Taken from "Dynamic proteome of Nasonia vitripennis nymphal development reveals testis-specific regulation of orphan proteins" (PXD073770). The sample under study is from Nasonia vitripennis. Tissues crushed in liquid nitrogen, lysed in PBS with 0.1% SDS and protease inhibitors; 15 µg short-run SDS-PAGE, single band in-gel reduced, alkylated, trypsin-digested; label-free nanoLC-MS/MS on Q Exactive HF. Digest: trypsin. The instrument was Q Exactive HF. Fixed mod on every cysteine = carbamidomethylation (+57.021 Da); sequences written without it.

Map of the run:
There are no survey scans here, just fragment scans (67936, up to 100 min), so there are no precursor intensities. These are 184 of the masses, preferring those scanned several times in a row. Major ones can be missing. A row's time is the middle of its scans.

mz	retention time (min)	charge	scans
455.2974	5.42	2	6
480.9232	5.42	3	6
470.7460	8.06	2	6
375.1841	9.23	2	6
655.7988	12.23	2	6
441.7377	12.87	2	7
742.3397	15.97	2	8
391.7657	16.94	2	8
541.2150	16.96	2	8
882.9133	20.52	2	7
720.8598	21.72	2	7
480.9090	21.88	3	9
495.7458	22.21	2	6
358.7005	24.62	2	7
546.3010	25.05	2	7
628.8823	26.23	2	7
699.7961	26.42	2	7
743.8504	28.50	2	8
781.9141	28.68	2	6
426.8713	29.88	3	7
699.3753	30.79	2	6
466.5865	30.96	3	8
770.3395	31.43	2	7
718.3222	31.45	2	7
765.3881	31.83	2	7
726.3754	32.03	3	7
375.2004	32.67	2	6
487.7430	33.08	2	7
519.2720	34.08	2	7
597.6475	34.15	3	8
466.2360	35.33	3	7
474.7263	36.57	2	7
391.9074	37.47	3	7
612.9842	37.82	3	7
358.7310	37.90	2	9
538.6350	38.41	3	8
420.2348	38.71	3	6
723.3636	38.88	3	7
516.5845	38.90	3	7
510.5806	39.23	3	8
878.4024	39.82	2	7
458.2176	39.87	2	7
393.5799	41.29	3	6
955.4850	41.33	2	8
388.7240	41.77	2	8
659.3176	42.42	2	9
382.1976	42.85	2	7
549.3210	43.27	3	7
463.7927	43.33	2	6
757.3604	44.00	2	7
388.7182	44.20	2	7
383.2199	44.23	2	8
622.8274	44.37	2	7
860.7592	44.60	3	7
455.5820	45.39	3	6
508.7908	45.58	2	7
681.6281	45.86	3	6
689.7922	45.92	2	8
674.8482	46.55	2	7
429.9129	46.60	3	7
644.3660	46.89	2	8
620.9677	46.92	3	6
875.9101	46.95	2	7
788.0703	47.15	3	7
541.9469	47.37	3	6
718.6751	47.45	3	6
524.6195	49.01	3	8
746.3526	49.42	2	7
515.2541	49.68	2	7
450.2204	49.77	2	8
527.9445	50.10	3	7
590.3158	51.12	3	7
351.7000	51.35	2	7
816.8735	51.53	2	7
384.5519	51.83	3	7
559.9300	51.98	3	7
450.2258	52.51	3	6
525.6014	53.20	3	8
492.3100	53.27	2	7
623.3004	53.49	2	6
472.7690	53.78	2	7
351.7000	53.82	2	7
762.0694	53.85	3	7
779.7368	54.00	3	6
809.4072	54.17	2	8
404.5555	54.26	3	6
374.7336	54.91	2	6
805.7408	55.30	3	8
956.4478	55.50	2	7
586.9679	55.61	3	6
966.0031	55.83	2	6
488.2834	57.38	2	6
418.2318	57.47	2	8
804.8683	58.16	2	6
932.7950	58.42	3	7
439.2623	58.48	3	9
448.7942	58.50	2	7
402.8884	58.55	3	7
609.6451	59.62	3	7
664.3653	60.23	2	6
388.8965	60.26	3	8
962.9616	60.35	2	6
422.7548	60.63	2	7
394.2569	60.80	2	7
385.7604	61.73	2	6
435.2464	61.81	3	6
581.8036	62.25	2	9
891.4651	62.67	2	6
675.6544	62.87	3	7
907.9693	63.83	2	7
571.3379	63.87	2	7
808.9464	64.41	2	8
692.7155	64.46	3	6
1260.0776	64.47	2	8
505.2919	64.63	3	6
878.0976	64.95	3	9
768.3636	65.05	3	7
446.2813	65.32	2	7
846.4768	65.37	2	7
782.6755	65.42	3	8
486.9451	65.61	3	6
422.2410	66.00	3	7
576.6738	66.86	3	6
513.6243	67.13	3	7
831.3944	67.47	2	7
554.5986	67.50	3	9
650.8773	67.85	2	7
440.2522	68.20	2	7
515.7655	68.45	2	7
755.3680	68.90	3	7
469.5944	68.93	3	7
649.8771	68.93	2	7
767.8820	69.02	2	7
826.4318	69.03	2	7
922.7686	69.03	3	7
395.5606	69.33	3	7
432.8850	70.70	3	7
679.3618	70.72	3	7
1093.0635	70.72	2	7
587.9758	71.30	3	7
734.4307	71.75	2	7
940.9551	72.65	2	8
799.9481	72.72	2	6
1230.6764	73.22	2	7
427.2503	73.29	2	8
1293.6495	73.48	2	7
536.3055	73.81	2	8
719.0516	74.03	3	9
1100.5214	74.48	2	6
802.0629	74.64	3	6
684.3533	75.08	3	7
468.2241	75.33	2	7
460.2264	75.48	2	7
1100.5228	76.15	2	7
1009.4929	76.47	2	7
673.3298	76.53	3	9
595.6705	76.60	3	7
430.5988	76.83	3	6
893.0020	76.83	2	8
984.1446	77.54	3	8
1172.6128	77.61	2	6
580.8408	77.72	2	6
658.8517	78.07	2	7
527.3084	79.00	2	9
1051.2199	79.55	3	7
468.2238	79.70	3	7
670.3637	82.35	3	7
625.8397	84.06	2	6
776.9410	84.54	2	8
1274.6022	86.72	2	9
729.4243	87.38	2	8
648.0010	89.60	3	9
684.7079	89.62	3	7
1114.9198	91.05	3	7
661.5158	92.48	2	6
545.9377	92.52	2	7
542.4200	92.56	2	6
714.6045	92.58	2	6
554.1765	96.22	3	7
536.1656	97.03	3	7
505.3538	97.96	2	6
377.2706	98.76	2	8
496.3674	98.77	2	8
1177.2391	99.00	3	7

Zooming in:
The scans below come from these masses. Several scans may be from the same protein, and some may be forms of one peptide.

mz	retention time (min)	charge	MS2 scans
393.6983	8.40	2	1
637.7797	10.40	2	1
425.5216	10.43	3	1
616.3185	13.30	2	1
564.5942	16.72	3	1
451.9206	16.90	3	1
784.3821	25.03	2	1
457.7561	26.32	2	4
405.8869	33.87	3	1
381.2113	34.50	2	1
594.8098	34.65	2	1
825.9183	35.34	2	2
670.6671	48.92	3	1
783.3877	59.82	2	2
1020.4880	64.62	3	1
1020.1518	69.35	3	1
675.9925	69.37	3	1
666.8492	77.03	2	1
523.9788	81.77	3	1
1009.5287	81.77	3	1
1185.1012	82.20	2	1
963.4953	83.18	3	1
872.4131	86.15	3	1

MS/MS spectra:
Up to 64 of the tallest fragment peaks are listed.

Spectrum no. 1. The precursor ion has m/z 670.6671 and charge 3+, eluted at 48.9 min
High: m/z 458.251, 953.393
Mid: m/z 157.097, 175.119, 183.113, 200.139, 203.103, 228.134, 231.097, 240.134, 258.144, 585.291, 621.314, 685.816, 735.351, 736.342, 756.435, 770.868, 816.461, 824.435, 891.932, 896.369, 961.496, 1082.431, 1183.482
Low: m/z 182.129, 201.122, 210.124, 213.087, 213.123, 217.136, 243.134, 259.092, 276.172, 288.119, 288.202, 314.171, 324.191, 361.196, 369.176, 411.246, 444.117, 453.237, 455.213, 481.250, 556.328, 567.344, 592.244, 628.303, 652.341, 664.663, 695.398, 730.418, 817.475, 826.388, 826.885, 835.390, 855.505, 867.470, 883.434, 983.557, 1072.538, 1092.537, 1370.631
Peaks accounted for: 175.119 [y1], 200.139 [a2], 210.124 [b2-H2O], 228.134 [b2], 314.171 [int LEA], 324.191 [b3-NH3], 411.246 [y3], 453.237 [b4-NH3], 481.250 [y8^2+], 628.303 [y10^2+], 664.663 [p-H2O^3+], 685.816 [y11^2+], 695.398 [y6], 735.351 [y12^2+], 770.868 [y13^2+], 824.435 [y7], 826.388 [y14-H2O^2+], 826.885 [y14-H2O^2+ 13C], 835.390 [y14^2+], 891.932 [y15^2+], 961.496 [y8], 1092.537 [y9], 1370.631 [y11]
Assignment: QVLEAVDYMHEQGVVHR (prob. 99%)
Source protein: Calcium/calmodulin-dependent protein kinase type 1 (A0A7M7HEF1)
Probable co-eluting peptide: GVTEGCDYPWR/2 at m/z 670.29, with 157.097 [b2], 258.144 [b3], 361.196 [y2], 458.251 [y3], 621.314 [y4], 736.342 [y5], 896.369 [y6], 953.393 [y7], 1082.431 [y8], 1183.482 [y9]

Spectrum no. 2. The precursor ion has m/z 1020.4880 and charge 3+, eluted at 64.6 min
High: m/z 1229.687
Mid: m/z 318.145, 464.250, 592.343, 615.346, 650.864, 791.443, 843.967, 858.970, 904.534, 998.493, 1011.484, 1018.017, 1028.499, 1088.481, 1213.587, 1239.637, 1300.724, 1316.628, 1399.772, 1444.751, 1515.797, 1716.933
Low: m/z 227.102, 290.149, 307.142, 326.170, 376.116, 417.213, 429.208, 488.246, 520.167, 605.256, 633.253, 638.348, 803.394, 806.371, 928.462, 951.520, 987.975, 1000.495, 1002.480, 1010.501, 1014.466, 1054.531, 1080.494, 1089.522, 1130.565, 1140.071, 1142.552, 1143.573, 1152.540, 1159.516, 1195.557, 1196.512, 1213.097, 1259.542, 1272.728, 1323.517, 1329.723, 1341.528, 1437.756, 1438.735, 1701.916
Peaks accounted for: 227.102 [int PE], 318.145 [int PGY], 326.170 [int PEV], 376.116 [b3], 417.213 [int PGYV], 464.250 [y4], 488.246 [int PGYVA], 520.167 [b5], 592.343 [y5], 605.256 [a6], 615.346 [y11^2+], 633.253 [b6], 638.348 [int PEVLAQ], 650.864 [y12^2+], 791.443 [y7], 858.970 [y16^2+], 904.534 [y8], 1018.017 [y19^2+], 1130.565 [y22-H2O^2+], 1213.097 [y23^2+], 1229.687 [y11], 1300.724 [y12], 1716.933 [y16]
Assignment: MEDSGIM(ox)ATACGTPGYVAPEVLAQKPYGK with an M+2 precursor (prob. 90%)
Source protein: Calcium/calmodulin-dependent protein kinase type 1 (A0A7M7HEF1)

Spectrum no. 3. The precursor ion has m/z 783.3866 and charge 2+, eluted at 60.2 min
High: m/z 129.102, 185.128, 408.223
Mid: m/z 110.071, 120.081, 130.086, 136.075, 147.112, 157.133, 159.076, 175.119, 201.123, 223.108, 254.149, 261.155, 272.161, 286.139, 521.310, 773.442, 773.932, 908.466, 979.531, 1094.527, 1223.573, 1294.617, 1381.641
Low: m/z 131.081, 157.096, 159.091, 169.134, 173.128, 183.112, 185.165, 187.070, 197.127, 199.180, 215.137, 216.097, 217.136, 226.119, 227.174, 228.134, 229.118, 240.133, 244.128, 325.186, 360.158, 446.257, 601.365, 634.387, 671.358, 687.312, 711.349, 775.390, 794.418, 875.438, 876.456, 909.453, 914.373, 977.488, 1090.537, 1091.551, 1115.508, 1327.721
Peaks accounted for: 120.081 [imm. F], 129.102 [y1-H2O], 130.086 [y1-NH3], 131.081 [int AS-CO], 147.112 [y1], 157.133 [a2], 159.076 [int AS], 185.128 [b2], 187.070 [int DA], 199.180 [int LI-CO], 227.174 [int LI], 244.128 [y2-NH3], 254.149 [b3-H2O], 261.155 [y2], 272.161 [b3], 325.186 [b4-H2O], 408.223 [y3], 521.310 [y4], 634.387 [y5], 794.418 [y6], 908.466 [y7], 914.373 [b9-H2O], 1094.527 [y9], 1223.573 [y10], 1294.617 [y11], 1381.641 [y12]
Assignment: LASAEDANCLIFNK (prob. 99%)
Source protein: Connectin (A0A7M7QC38)

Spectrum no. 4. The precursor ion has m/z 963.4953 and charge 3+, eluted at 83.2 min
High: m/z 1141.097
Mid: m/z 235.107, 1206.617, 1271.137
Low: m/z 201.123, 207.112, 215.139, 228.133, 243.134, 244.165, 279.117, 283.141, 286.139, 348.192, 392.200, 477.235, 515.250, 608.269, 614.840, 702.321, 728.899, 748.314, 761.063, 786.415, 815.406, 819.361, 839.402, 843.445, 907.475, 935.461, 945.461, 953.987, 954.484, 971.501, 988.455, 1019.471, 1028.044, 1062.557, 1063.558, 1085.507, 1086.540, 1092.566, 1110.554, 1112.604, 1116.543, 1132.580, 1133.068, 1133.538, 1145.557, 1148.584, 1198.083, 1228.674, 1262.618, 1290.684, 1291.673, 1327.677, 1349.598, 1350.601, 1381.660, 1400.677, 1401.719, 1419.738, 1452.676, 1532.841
Peaks accounted for: 201.123 [int IS], 207.112 [a2], 215.139 [int IE-CO], 235.107 [b2], 243.134 [int IE], 348.192 [b3], 477.235 [b4], 608.269 [b5], 614.840 [y10^2+], 728.899 [y12^2+], 786.415 [y13^2+], 907.475 [y15^2+], 971.501 [y16^2+], 1028.044 [y17^2+], 1086.540 [b18^2+], 1092.566 [y18^2+], 1132.580 [y19-NH3^2+], 1141.097 [y19^2+], 1198.083 [y20-NH3^2+], 1206.617 [y20^2+], 1228.674 [y10], 1262.618 [y21-NH3^2+], 1271.137 [y21^2+], 1327.677 [y22^2+]
Assignment: SFIEMPELQELDLDQNRIEVISNR (prob. 90%)
Source protein: Connectin (A0A7M7QC38)

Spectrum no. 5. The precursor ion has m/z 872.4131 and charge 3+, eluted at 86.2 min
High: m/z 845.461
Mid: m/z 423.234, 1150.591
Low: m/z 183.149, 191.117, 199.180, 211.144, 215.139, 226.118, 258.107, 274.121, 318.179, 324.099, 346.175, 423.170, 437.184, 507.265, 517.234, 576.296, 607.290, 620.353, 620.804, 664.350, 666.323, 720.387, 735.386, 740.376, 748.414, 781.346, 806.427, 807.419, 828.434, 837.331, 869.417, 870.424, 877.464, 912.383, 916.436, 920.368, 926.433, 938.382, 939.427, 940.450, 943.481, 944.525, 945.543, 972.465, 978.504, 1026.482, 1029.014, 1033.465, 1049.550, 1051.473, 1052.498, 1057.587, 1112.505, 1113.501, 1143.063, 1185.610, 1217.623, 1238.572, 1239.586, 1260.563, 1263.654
Peaks accounted for: 215.139 [int IT], 226.118 [int PQ], 274.121 [int CL], 324.099 [b2], 423.170 [b3], 423.234 [y7^2+], 507.265 [y4], 620.353 [y5], 748.414 [y6], 828.434 [y7-NH3], 837.331 [b7], 845.461 [y7], 920.368 [b8-H2O], 938.382 [b8], 944.525 [y8], 1033.465 [b9-H2O], 1051.473 [b9], 1217.623 [y10]
Assignment: YCVGDEITLADCCLVPQIFNAR with an M+1 precursor (prob. 99%)
Source protein: Maleylacetoacetate isomerase (100379088, A0A7M6W8G1)

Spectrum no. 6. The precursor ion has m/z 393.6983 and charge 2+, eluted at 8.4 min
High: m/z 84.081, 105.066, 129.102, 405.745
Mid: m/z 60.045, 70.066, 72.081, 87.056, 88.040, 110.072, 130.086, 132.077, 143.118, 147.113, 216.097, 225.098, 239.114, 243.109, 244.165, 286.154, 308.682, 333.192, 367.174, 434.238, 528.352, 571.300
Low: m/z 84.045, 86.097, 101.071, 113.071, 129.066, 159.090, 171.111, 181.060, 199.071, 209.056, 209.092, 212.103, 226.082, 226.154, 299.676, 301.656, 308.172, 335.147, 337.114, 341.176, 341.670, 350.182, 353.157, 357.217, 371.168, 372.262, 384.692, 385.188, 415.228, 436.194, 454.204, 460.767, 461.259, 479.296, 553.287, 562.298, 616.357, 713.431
Peaks accounted for: 60.045 [a1], 70.066 [imm. P], 84.081 [imm. K-NH3], 87.056 [imm. N], 110.072 [imm. H], 129.102 [y1-H2O], 130.086 [y1-NH3], 147.113 [y1], 225.098 [b2], 226.154 [y2-H2O], 244.165 [y2], 341.670 [y6-NH3^2+], 350.182 [y6^2+], 384.692 [p-H2O^2+], 385.188 [p-NH3^2+], 415.228 [y4], 562.298 [y5]
Assignment: SHFGNPK (prob. 98%)
Source protein: RRM domain-containing protein (A0A7M7G434)

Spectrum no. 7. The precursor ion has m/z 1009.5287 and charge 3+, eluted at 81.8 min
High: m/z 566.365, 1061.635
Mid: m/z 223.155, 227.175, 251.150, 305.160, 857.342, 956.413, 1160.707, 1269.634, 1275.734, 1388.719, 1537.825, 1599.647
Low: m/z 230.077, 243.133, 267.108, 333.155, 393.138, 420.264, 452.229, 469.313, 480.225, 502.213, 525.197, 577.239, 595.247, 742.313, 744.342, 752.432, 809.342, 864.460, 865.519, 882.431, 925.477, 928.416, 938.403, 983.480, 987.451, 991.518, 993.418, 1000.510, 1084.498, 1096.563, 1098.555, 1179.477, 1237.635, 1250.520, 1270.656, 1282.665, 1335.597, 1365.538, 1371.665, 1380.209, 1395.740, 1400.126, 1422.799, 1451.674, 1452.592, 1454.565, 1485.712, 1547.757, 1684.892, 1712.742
Peaks accounted for: 223.155 [a2], 251.150 [b2], 882.431 [y8], 983.480 [y9], 1096.563 [y10], 1282.665 [y12], 1380.209 [y25-NH3^2+], 1388.719 [y25^2+], 1395.740 [y13]
Assignment: HLPSLQELELNDNKLSVLTSESFSGLR (prob. 60%) / anything else (prob. 40%)
Source protein: Connectin (A0A7M7QC38), if the peptide is right
Probable co-eluting peptide: ILESGDLEIENVIFSDAGEYNCHASNK/3 at m/z 1008.80, with 227.175 [b2], 993.418 [y8], 1179.477 [y10], 1250.520 [y11], 1599.647 [y14], 1712.742 [y15]

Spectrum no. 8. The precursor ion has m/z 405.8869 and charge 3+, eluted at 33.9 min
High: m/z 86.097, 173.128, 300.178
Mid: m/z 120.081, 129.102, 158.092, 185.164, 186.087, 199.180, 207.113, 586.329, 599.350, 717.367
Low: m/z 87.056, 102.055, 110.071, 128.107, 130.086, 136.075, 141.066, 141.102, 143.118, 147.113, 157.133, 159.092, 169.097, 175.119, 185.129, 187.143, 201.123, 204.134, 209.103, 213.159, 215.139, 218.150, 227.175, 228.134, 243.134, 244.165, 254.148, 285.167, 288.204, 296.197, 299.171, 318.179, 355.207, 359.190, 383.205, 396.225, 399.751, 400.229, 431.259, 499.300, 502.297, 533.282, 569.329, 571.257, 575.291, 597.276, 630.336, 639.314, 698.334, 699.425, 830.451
Peaks accounted for: 86.097 [imm. L/I], 87.056 [imm. N], 110.071 [imm. H], 120.081 [imm. F], 129.102 [y1-H2O], 130.086 [y1-NH3], 147.113 [y1], 157.133 [int AI-CO], 158.092 [int NA-CO], 173.128 [a2], 185.129 [int AI], 186.087 [int NA], 201.123 [b2], 209.103 [int HA], 218.150 [y2], 228.134 [int LN], 299.171 [int LNA], 355.207 [y3], 359.190 [y6^2+], 630.336 [y5], 717.367 [y6], 830.451 [y7]
Assignment: SLNAISFQHAK (prob. 99%)
Source protein: Connectin (A0A7M7QC38)
Probable co-eluting peptide: VIPALNGK/2 at m/z 406.25, with 204.134 [y2], 213.159 [b2], 318.179 [y3], 431.259 [y4], 502.297 [y5], 599.350 [y6]

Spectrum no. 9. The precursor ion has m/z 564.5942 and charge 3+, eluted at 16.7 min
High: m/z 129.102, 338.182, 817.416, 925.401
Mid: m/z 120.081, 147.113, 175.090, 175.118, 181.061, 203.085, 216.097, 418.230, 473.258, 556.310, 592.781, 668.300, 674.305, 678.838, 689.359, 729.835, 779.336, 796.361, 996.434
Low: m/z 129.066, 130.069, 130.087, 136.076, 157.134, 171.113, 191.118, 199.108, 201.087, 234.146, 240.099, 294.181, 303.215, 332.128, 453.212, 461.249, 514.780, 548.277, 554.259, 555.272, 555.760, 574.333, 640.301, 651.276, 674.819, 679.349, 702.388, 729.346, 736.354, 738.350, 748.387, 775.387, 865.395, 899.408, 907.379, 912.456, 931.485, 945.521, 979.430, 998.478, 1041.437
Peaks accounted for: 129.102 [y1-H2O], 130.087 [y1-NH3], 136.076 [imm. Y], 147.113 [y1], 216.097 [b2], 234.146 [y2], 418.230 [y4], 592.781 [y11^2+], 674.305 [y12^2+], 729.346 [y13-H2O^2+], 729.835 [y13-NH3^2+], 738.350 [y13^2+], 775.387 [y7], 779.336 [b7], 912.456 [y8]
Assignment: SQQYSNAHEEVPSSK with an M+1 precursor (prob. 99%)
Source protein: RRM domain-containing protein (A0A7M7G434)

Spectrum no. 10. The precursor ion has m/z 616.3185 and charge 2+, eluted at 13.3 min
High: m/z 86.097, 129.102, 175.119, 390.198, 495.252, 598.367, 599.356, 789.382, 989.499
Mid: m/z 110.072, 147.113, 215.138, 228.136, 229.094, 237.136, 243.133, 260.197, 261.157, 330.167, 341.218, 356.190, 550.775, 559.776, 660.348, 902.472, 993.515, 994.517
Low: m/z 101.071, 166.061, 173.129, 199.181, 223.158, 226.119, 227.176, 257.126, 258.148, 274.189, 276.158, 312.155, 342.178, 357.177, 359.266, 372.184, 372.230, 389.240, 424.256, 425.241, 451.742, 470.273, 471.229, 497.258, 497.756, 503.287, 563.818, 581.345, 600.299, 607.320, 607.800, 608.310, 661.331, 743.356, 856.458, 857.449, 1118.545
Peaks accounted for: 86.097 [imm. L/I], 175.119 [y1], 215.138 [a2], 243.133 [b2], 312.155 [b3-H2O], 330.167 [b3], 357.177 [int IEN], 425.241 [b4-H2O], 451.742 [y7^2+], 495.252 [y8^2+], 550.775 [y9-H2O^2+], 559.776 [y9^2+], 607.320 [p-H2O^2+], 607.800 [p-NH3^2+], 660.348 [y5], 789.382 [y6], 902.472 [y7], 989.499 [y8], 1118.545 [y9]
Assignment: IESIENKNER (prob. 99%)
Source protein: RRM domain-containing protein (A0A7M7G434)

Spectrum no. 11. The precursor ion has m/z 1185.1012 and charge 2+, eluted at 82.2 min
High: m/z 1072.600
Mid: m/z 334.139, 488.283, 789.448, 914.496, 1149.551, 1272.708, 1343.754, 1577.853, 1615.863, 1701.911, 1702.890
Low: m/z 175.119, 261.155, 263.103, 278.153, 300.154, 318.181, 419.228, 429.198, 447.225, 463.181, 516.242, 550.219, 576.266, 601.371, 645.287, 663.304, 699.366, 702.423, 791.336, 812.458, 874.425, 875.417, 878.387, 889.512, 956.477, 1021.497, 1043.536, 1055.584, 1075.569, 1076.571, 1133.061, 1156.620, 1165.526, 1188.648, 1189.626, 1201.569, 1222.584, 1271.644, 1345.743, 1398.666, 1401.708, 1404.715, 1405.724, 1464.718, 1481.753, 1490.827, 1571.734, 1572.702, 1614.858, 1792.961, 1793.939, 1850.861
Peaks accounted for: 261.155 [y2], 263.103 [b2], 300.154 [int DAI], 334.139 [b3], 419.228 [a4], 429.198 [int DAIE], 447.225 [b4], 488.283 [y4], 576.266 [b5], 601.371 [y5], 645.287 [b6-H2O], 663.304 [b6], 702.423 [y6], 789.448 [y7], 878.387 [b8], 1055.584 [y10-NH3], 1072.600 [y10], 1165.526 [b11-H2O], 1272.708 [y12], 1343.754 [y13], 1490.827 [y14], 1577.853 [y15], 1792.961 [y17]
Assignment: FDAIESQSFASLPSVSTINLNK with an M+1 precursor (prob. 98%)
Source protein: Connectin (A0A7M7QC38)

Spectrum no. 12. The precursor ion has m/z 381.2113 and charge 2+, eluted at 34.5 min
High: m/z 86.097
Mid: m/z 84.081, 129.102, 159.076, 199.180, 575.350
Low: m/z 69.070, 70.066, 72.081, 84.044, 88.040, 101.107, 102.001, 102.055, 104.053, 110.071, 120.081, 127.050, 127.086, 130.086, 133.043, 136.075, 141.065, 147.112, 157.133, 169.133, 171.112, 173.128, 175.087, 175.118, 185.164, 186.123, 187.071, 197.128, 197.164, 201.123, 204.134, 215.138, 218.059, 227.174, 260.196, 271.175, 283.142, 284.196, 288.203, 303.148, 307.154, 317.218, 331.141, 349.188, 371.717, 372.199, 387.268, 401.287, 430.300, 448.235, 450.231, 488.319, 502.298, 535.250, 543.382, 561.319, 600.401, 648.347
Peaks accounted for: 86.097 [imm. L/I], 88.040 [a1], 159.076 [a2], 175.118 [y1], 187.071 [b2], 271.175 [y2-NH3], 288.203 [y2], 401.287 [y3], 488.319 [y4], 575.350 [y5]
Assignment: DASSLIR (prob. 99%)
Source protein: Calcium/calmodulin-dependent protein kinase type 1 (A0A7M7HEF1)
Probable co-eluting peptide: CGIIIGK/2 at m/z 380.72, with 147.112 [y1], 204.134 [y2], 218.059 [b2], 317.218 [y3], 331.141 [b3], 430.300 [y4], 543.382 [y5]

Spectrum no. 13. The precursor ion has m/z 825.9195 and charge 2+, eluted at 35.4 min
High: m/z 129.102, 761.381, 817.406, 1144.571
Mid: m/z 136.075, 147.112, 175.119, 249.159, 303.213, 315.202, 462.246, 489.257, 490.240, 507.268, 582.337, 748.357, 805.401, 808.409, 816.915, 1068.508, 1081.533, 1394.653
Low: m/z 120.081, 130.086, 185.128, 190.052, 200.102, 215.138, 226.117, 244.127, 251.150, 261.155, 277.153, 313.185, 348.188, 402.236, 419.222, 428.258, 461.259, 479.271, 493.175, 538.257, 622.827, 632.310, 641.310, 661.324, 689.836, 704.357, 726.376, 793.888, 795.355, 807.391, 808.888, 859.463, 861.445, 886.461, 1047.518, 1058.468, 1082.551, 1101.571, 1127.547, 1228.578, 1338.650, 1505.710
Peaks accounted for: 129.102 [y1-H2O], 130.086 [y1-NH3], 147.112 [y1], 185.128 [int AL], 200.102 [b2], 244.127 [y2-NH3], 261.155 [y2], 313.185 [b3], 348.188 [y3], 419.222 [y4], 479.271 [a5], 489.257 [b5-H2O], 490.240 [b5-NH3], 507.268 [b5], 632.310 [y12-H2O^2+], 641.310 [y12^2+], 661.324 [y7], 726.376 [y14^2+], 748.357 [y8], 816.915 [p-H2O^2+], 817.406 [p-NH3^2+], 861.445 [y9], 886.461 [b8-NH3], 1047.518 [b10], 1127.547 [y11-NH3], 1144.571 [y11], 1338.650 [y13]
Assignment: QALGHPWISGNAASNK (prob. 99%)
Source protein: Calcium/calmodulin-dependent protein kinase type 1 (A0A7M7HEF1)

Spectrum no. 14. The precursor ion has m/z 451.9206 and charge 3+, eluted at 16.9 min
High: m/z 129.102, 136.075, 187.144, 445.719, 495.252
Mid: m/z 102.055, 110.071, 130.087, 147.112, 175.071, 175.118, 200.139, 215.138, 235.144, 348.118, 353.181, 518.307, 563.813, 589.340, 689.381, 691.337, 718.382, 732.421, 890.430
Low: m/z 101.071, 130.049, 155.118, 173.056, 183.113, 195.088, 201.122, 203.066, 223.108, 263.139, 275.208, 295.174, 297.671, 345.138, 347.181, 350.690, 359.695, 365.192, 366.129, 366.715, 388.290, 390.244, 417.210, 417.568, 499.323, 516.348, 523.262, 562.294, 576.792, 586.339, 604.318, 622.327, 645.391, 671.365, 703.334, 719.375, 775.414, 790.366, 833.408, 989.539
Peaks accounted for: 101.071 [imm. Q], 102.055 [imm. E], 110.071 [imm. H], 129.102 [y1-H2O], 130.087 [y1-NH3], 147.112 [y1], 200.139 [a2], 275.208 [y2], 345.138 [int SEQ], 347.181 [b3-H2O], 365.192 [b3], 366.715 [y6^2+], 388.290 [y3], 499.323 [y4-NH3], 516.348 [y4], 523.262 [b5], 563.813 [y10^2+], 604.318 [b11^2+], 622.327 [b6], 645.391 [y5], 732.421 [y6]
Assignment: NIHGTVSEQLKK (prob. 99%)
Source protein: Calcium/calmodulin-dependent protein kinase type 1 (A0A7M7HEF1)

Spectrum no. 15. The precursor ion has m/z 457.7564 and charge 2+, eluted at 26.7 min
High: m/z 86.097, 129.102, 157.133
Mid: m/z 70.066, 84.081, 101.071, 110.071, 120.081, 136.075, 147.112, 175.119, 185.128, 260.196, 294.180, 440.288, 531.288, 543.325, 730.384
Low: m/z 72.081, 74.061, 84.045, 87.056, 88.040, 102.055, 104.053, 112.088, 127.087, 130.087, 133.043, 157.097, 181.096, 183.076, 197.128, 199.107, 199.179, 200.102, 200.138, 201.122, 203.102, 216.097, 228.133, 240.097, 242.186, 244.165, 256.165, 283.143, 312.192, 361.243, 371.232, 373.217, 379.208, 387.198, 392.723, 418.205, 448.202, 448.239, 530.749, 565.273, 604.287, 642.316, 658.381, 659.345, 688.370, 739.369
Peaks accounted for: 84.045 [imm. E-H2O], 86.097 [imm. L/I], 87.056 [imm. N], 101.071 [imm. Q], 102.055 [imm. E], 112.088 [imm. R-NH3], 157.133 [a2], 175.119 [y1], 185.128 [b2], 200.102 [int AQ], 200.138 [int LN-CO], 228.133 [int LN], 256.165 [b3], 418.205 [y3], 531.288 [y4], 642.316 [y5-NH3], 659.345 [y5], 730.384 [y6]
Assignment: ALAQLNER (prob. 99%)
Source protein: RRM domain-containing protein (A0A7M7G434)

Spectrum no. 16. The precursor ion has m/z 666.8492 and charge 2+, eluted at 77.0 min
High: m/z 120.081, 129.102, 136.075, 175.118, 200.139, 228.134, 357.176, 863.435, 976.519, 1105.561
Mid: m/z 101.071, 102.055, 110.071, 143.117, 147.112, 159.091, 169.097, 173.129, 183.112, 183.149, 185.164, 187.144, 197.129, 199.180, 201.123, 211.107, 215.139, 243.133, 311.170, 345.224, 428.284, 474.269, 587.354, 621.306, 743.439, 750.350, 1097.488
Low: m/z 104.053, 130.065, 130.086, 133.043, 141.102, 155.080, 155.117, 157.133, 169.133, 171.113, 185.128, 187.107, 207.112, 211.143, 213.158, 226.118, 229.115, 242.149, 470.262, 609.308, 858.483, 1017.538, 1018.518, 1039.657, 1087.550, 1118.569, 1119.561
Peaks accounted for: 102.055 [imm. E], 120.081 [imm. F], 175.118 [y1], 200.139 [a2], 211.107 [b2-NH3], 215.139 [int LE-CO], 228.134 [b2], 243.133 [int LE], 357.176 [b3], 470.262 [b4], 621.306 [y5], 750.350 [y6], 863.435 [y7], 976.519 [y8], 1087.550 [y9-H2O], 1105.561 [y9]
Assignment: NLEILENAFNR (prob. 99%)
Source protein: RRM domain-containing protein (A0A7M7G434)

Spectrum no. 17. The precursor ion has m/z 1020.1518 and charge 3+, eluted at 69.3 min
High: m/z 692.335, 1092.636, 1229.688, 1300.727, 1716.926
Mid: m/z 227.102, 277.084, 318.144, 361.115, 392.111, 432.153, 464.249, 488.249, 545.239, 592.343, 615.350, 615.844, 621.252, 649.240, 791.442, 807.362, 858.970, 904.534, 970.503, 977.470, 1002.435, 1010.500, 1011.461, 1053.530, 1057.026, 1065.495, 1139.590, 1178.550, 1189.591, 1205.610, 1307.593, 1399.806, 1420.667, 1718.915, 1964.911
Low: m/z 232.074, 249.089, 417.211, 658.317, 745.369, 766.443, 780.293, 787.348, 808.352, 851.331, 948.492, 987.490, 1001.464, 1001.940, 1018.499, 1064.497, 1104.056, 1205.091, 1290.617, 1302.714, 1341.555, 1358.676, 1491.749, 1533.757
Peaks accounted for: 249.089 [a2], 277.084 [b2], 318.144 [int PGY], 392.111 [b3], 417.211 [int PGYV], 464.249 [y4], 488.249 [int PGYVA], 592.343 [y5], 615.350 [y11^2+], 621.252 [a6], 649.240 [b6], 780.293 [b7], 791.442 [y7], 851.331 [b8], 858.970 [y16^2+], 904.534 [y8], 1053.530 [y20^2+], 1104.056 [y21^2+], 1139.590 [y22^2+], 1205.091 [y23^2+], 1229.688 [y11], 1300.727 [y12], 1399.806 [y13], 1716.926 [y16]
Assignment: M(ox)EDSGIMATACGTPGYVAPEVLAQKPYGK with an M+1 precursor (prob. 99%)
Source protein: Calcium/calmodulin-dependent protein kinase type 1 (A0A7M7HEF1)

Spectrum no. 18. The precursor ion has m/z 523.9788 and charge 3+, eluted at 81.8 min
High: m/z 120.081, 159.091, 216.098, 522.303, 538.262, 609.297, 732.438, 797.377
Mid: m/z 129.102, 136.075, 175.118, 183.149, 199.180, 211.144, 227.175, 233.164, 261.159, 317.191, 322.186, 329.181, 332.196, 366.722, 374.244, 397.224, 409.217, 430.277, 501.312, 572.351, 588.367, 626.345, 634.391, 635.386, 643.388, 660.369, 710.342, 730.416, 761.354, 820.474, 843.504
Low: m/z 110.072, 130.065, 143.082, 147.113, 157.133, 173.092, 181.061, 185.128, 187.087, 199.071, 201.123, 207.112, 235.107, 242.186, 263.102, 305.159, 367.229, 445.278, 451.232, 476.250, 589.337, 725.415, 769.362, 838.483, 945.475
Peaks accounted for: 120.081 [imm. F], 159.091 [imm. W], 173.092 [a2], 175.118 [y1], 261.159 [b5-H2O^2+], 305.159 [y2-NH3], 322.186 [y2], 366.722 [y6^2+], 397.224 [int PIW], 409.217 [y3], 522.303 [y4], 572.351 [b10-H2O^2+], 634.391 [b6-H2O], 635.386 [y5], 732.438 [y6], 820.474 [b7-H2O], 838.483 [b7]
Assignment: EALKPIWPIISFR (prob. 99%)
Source protein: RRM domain-containing protein (A0A7M7G434)
Probable co-eluting peptide: SQIFLALSTASEFR/3 at m/z 523.95, with 216.098 [b2], 329.181 [b3], 451.232 [y3], 476.250 [b4], 538.262 [y4], 589.337 [b5], 609.297 [y5], 660.369 [b6], 710.342 [y6], 797.377 [y7]

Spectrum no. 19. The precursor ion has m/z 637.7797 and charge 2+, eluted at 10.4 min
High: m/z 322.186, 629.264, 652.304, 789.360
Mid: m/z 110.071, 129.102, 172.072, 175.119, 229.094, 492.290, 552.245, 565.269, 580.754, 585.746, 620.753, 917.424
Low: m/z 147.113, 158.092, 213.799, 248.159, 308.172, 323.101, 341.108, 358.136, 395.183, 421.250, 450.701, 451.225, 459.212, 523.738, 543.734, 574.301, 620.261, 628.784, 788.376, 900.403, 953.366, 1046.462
Peaks accounted for: 110.071 [imm. H], 158.092 [y1-NH3], 172.072 [b2], 175.119 [y1], 229.094 [b3], 322.186 [y2], 341.108 [b4-NH3], 358.136 [b4], 395.183 [y6^2+], 450.701 [y7-NH3^2+], 451.225 [y3], 459.212 [y7^2+], 523.738 [y8^2+], 543.734 [y9-NH3^2+], 552.245 [y9^2+], 565.269 [y4], 580.754 [y10^2+], 628.784 [p-H2O^2+], 629.264 [p-NH3^2+], 652.304 [y5], 789.360 [y6], 900.403 [y7-NH3], 917.424 [y7], 953.366 [b9], 1046.462 [y8]
Assignment: NGGEQHSNEFR (prob. 99%)
Source protein: Maleylacetoacetate isomerase (100379088, A0A7M6W8G1)

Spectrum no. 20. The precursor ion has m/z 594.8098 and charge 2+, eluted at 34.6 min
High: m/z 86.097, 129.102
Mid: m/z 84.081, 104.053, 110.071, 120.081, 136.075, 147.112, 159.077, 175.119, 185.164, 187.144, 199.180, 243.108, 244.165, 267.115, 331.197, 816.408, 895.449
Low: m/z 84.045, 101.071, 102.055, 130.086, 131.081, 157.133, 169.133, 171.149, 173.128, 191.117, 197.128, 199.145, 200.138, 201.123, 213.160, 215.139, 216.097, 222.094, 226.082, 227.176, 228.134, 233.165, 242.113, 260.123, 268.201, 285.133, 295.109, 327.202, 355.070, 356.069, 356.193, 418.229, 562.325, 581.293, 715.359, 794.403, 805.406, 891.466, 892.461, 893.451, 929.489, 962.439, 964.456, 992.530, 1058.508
Peaks accounted for: 84.045 [imm. E-H2O], 84.081 [imm. K-NH3], 86.097 [imm. L/I], 102.055 [imm. E], 129.102 [y1-H2O], 130.086 [y1-NH3], 131.081 [a2], 147.112 [y1], 159.077 [b2], 242.113 [b3-H2O], 244.165 [y2], 260.123 [b3], 715.359 [y6], 816.408 [y7], 929.489 [y8]
Assignment: SATITNEDLPK (prob. 99%)
Source protein: Gamma-tubulin complex component (A0A7M7G454)
Probable co-eluting peptide: MYTNVYSPSK/2 at m/z 595.28, with 295.109 [b2], 331.197 [y3], 418.229 [y4], 581.293 [y5], 794.403 [y7], 895.449 [y8], 1058.508 [y9]

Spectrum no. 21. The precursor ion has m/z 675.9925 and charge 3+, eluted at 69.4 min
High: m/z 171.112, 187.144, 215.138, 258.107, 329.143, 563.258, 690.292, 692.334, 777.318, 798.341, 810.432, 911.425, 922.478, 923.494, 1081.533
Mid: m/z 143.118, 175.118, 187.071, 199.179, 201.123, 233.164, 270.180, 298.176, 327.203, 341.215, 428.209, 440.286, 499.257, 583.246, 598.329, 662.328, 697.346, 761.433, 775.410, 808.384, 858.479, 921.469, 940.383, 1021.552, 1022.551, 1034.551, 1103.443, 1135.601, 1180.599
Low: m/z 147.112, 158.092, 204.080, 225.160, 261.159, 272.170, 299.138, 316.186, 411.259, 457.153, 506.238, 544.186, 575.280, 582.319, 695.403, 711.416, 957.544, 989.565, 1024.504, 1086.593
Peaks accounted for: 147.112 [y1], 201.123 [a2], 690.292 [y6], 697.346 [b6], 777.318 [y7], 810.432 [b7], 940.383 [y8], 1103.443 [y9]
Assignment: DLKPENLLYYSPDEDSK (prob. 90%)
Source protein: Calcium/calmodulin-dependent protein kinase type 1 (A0A7M7HEF1)
Probable co-eluting peptide: AVVGLISQFCEK/2 at m/z 675.85, with 171.112 [b2], 270.180 [b3], 327.203 [b4], 440.286 [b5], 798.341 [y6], 911.425 [y7], 1024.504 [y8], 1081.533 [y9], 1180.599 [y10]

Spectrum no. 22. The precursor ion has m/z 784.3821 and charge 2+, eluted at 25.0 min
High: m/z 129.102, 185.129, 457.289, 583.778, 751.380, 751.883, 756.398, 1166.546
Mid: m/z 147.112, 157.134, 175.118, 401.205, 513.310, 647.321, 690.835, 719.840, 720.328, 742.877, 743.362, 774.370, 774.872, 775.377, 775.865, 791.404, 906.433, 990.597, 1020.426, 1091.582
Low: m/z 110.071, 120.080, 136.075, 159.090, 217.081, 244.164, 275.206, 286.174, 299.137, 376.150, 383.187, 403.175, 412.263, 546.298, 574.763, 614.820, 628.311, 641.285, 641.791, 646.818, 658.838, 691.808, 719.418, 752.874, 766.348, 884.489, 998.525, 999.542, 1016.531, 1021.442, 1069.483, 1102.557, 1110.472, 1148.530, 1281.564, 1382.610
Peaks accounted for: 110.071 [imm. H], 129.102 [y1-H2O], 136.075 [imm. Y], 147.112 [y1], 157.134 [a2], 185.129 [b2], 275.206 [y2], 286.174 [b3], 376.150 [int DPY], 383.187 [b4-H2O], 401.205 [b4], 412.263 [y3], 513.310 [y4], 574.763 [y9-H2O^2+], 583.778 [y9^2+], 641.285 [y10^2+], 641.791 [y10^2+ 13C], 691.808 [y11^2+], 774.370 [y6-NH3], 774.872 [p-H2O^2+], 775.377 [p-H2O^2+ 13C], 791.404 [y6], 906.433 [y7], 1069.483 [y8], 1148.530 [y9-H2O], 1166.546 [y9], 1281.564 [y10], 1382.610 [y11]
Assignment: LATDPYDYDTHKK with an M+1 precursor (prob. 99%)
Source protein: RRM domain-containing protein (A0A7M7G434)

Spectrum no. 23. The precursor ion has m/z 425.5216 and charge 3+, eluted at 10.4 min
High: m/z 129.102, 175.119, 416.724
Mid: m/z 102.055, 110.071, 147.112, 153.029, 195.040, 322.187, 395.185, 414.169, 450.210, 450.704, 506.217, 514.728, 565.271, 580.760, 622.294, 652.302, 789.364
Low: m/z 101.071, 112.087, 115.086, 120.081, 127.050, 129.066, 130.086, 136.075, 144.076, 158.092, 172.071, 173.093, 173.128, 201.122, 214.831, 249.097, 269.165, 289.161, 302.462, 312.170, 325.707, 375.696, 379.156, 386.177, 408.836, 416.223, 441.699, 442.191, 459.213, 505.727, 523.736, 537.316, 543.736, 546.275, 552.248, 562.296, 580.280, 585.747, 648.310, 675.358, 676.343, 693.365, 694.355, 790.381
The same neutral mass as scan 19, at another charge and at about the same time. Recurring here: scan 19's y4, y5, y6, y6^2+, y7^2+, y8^2+, y9^2+ and y10^2+.
Peaks accounted for: 101.071 [imm. Q], 102.055 [imm. E], 110.071 [imm. H], 112.087 [imm. R-NH3], 120.081 [imm. F], 144.076 [a2], 158.092 [y1-NH3], 172.071 [b2], 175.119 [y1], 322.187 [y2], 386.177 [y6-H2O^2+], 395.185 [y6^2+], 450.210 [y7-H2O^2+], 450.704 [y7-NH3^2+], 459.213 [y7^2+], 514.728 [y8-H2O^2+], 523.736 [y8^2+], 543.736 [y9-NH3^2+], 552.248 [y9^2+], 565.271 [y4], 580.760 [y10^2+], 652.302 [y5], 789.364 [y6]
Assignment: NGGEQHSNEFR (prob. 99%)
Source protein: Maleylacetoacetate isomerase (100379088, A0A7M6W8G1)

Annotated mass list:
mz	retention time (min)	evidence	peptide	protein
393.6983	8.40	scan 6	SHFGNPK	RRM domain-containing protein (A0A7M7G434)
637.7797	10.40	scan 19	NGGEQHSNEFR	Maleylacetoacetate isomerase (A0A7M6W8G1)
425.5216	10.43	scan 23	NGGEQHSNEFR	Maleylacetoacetate isomerase (A0A7M6W8G1)
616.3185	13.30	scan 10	IESIENKNER	RRM domain-containing protein (A0A7M7G434)
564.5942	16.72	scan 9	SQQYSNAHEEVPSSK with an M+1 precursor	RRM domain-containing protein (A0A7M7G434)
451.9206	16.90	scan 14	NIHGTVSEQLKK	Calcium/calmodulin-dependent protein kinase type 1 (A0A7M7HEF1)
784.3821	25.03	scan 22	LATDPYDYDTHKK with an M+1 precursor	RRM domain-containing protein (A0A7M7G434)
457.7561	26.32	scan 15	ALAQLNER	RRM domain-containing protein (A0A7M7G434)
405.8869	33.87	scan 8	SLNAISFQHAK	Connectin (A0A7M7QC38)
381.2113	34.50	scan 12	DASSLIR	Calcium/calmodulin-dependent protein kinase type 1 (A0A7M7HEF1)
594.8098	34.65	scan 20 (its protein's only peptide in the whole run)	SATITNEDLPK	Gamma-tubulin complex component (A0A7M7G454) (rests on one peptide)
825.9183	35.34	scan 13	QALGHPWISGNAASNK	Calcium/calmodulin-dependent protein kinase type 1 (A0A7M7HEF1)
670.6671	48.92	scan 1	QVLEAVDYMHEQGVVHR	Calcium/calmodulin-dependent protein kinase type 1 (A0A7M7HEF1)
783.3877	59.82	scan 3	LASAEDANCLIFNK	Connectin (A0A7M7QC38)
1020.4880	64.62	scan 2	MEDSGIM(ox)ATACGTPGYVAPEVLAQKPYGK with an M+2 precursor	Calcium/calmodulin-dependent protein kinase type 1 (A0A7M7HEF1)
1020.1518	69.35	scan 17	M(ox)EDSGIMATACGTPGYVAPEVLAQKPYGK with an M+1 precursor	Calcium/calmodulin-dependent protein kinase type 1 (A0A7M7HEF1)
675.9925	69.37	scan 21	DLKPENLLYYSPDEDSK	Calcium/calmodulin-dependent protein kinase type 1 (A0A7M7HEF1)
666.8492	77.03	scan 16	NLEILENAFNR	RRM domain-containing protein (A0A7M7G434)
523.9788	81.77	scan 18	EALKPIWPIISFR	RRM domain-containing protein (A0A7M7G434)
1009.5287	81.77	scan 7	HLPSLQELELNDNKLSVLTSESFSGLR (uncertain)	Connectin (A0A7M7QC38), if the peptide is right
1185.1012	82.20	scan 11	FDAIESQSFASLPSVSTINLNK with an M+1 precursor	Connectin (A0A7M7QC38)
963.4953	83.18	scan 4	SFIEMPELQELDLDQNRIEVISNR	Connectin (A0A7M7QC38)
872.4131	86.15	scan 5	YCVGDEITLADCCLVPQIFNAR with an M+1 precursor	Maleylacetoacetate isomerase (A0A7M6W8G1)

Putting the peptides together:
- Scans 1, 2, 12, 13, 14, 17 and 21: 6 peptides of Calcium/calmodulin-dependent protein kinase type 1 (A0A7M7HEF1). These scans cover residues 152-192, 203-231 and 303-330 of its 397 residues.
- Scans 3, 4, 8 and 11: 4 peptides of Connectin (A0A7M7QC38). These scans cover residues 68-81, 124-156 and 262-285 of its 517 residues. Scan 7 may belong here too.
- Scans 5, 19 and 23: 2 peptides of Maleylacetoacetate isomerase (100379088, A0A7M6W8G1). These scans cover residues 42-52 and 154-175 of its 217 residues.
- Scans 6, 9, 10, 15, 16, 18 and 22: 7 peptides of RRM domain-containing protein (A0A7M7G434). These scans cover residues 79-91, 277-284, 291-300, 432-442, 569-583, 696-708 and 875-881 of its 924 residues.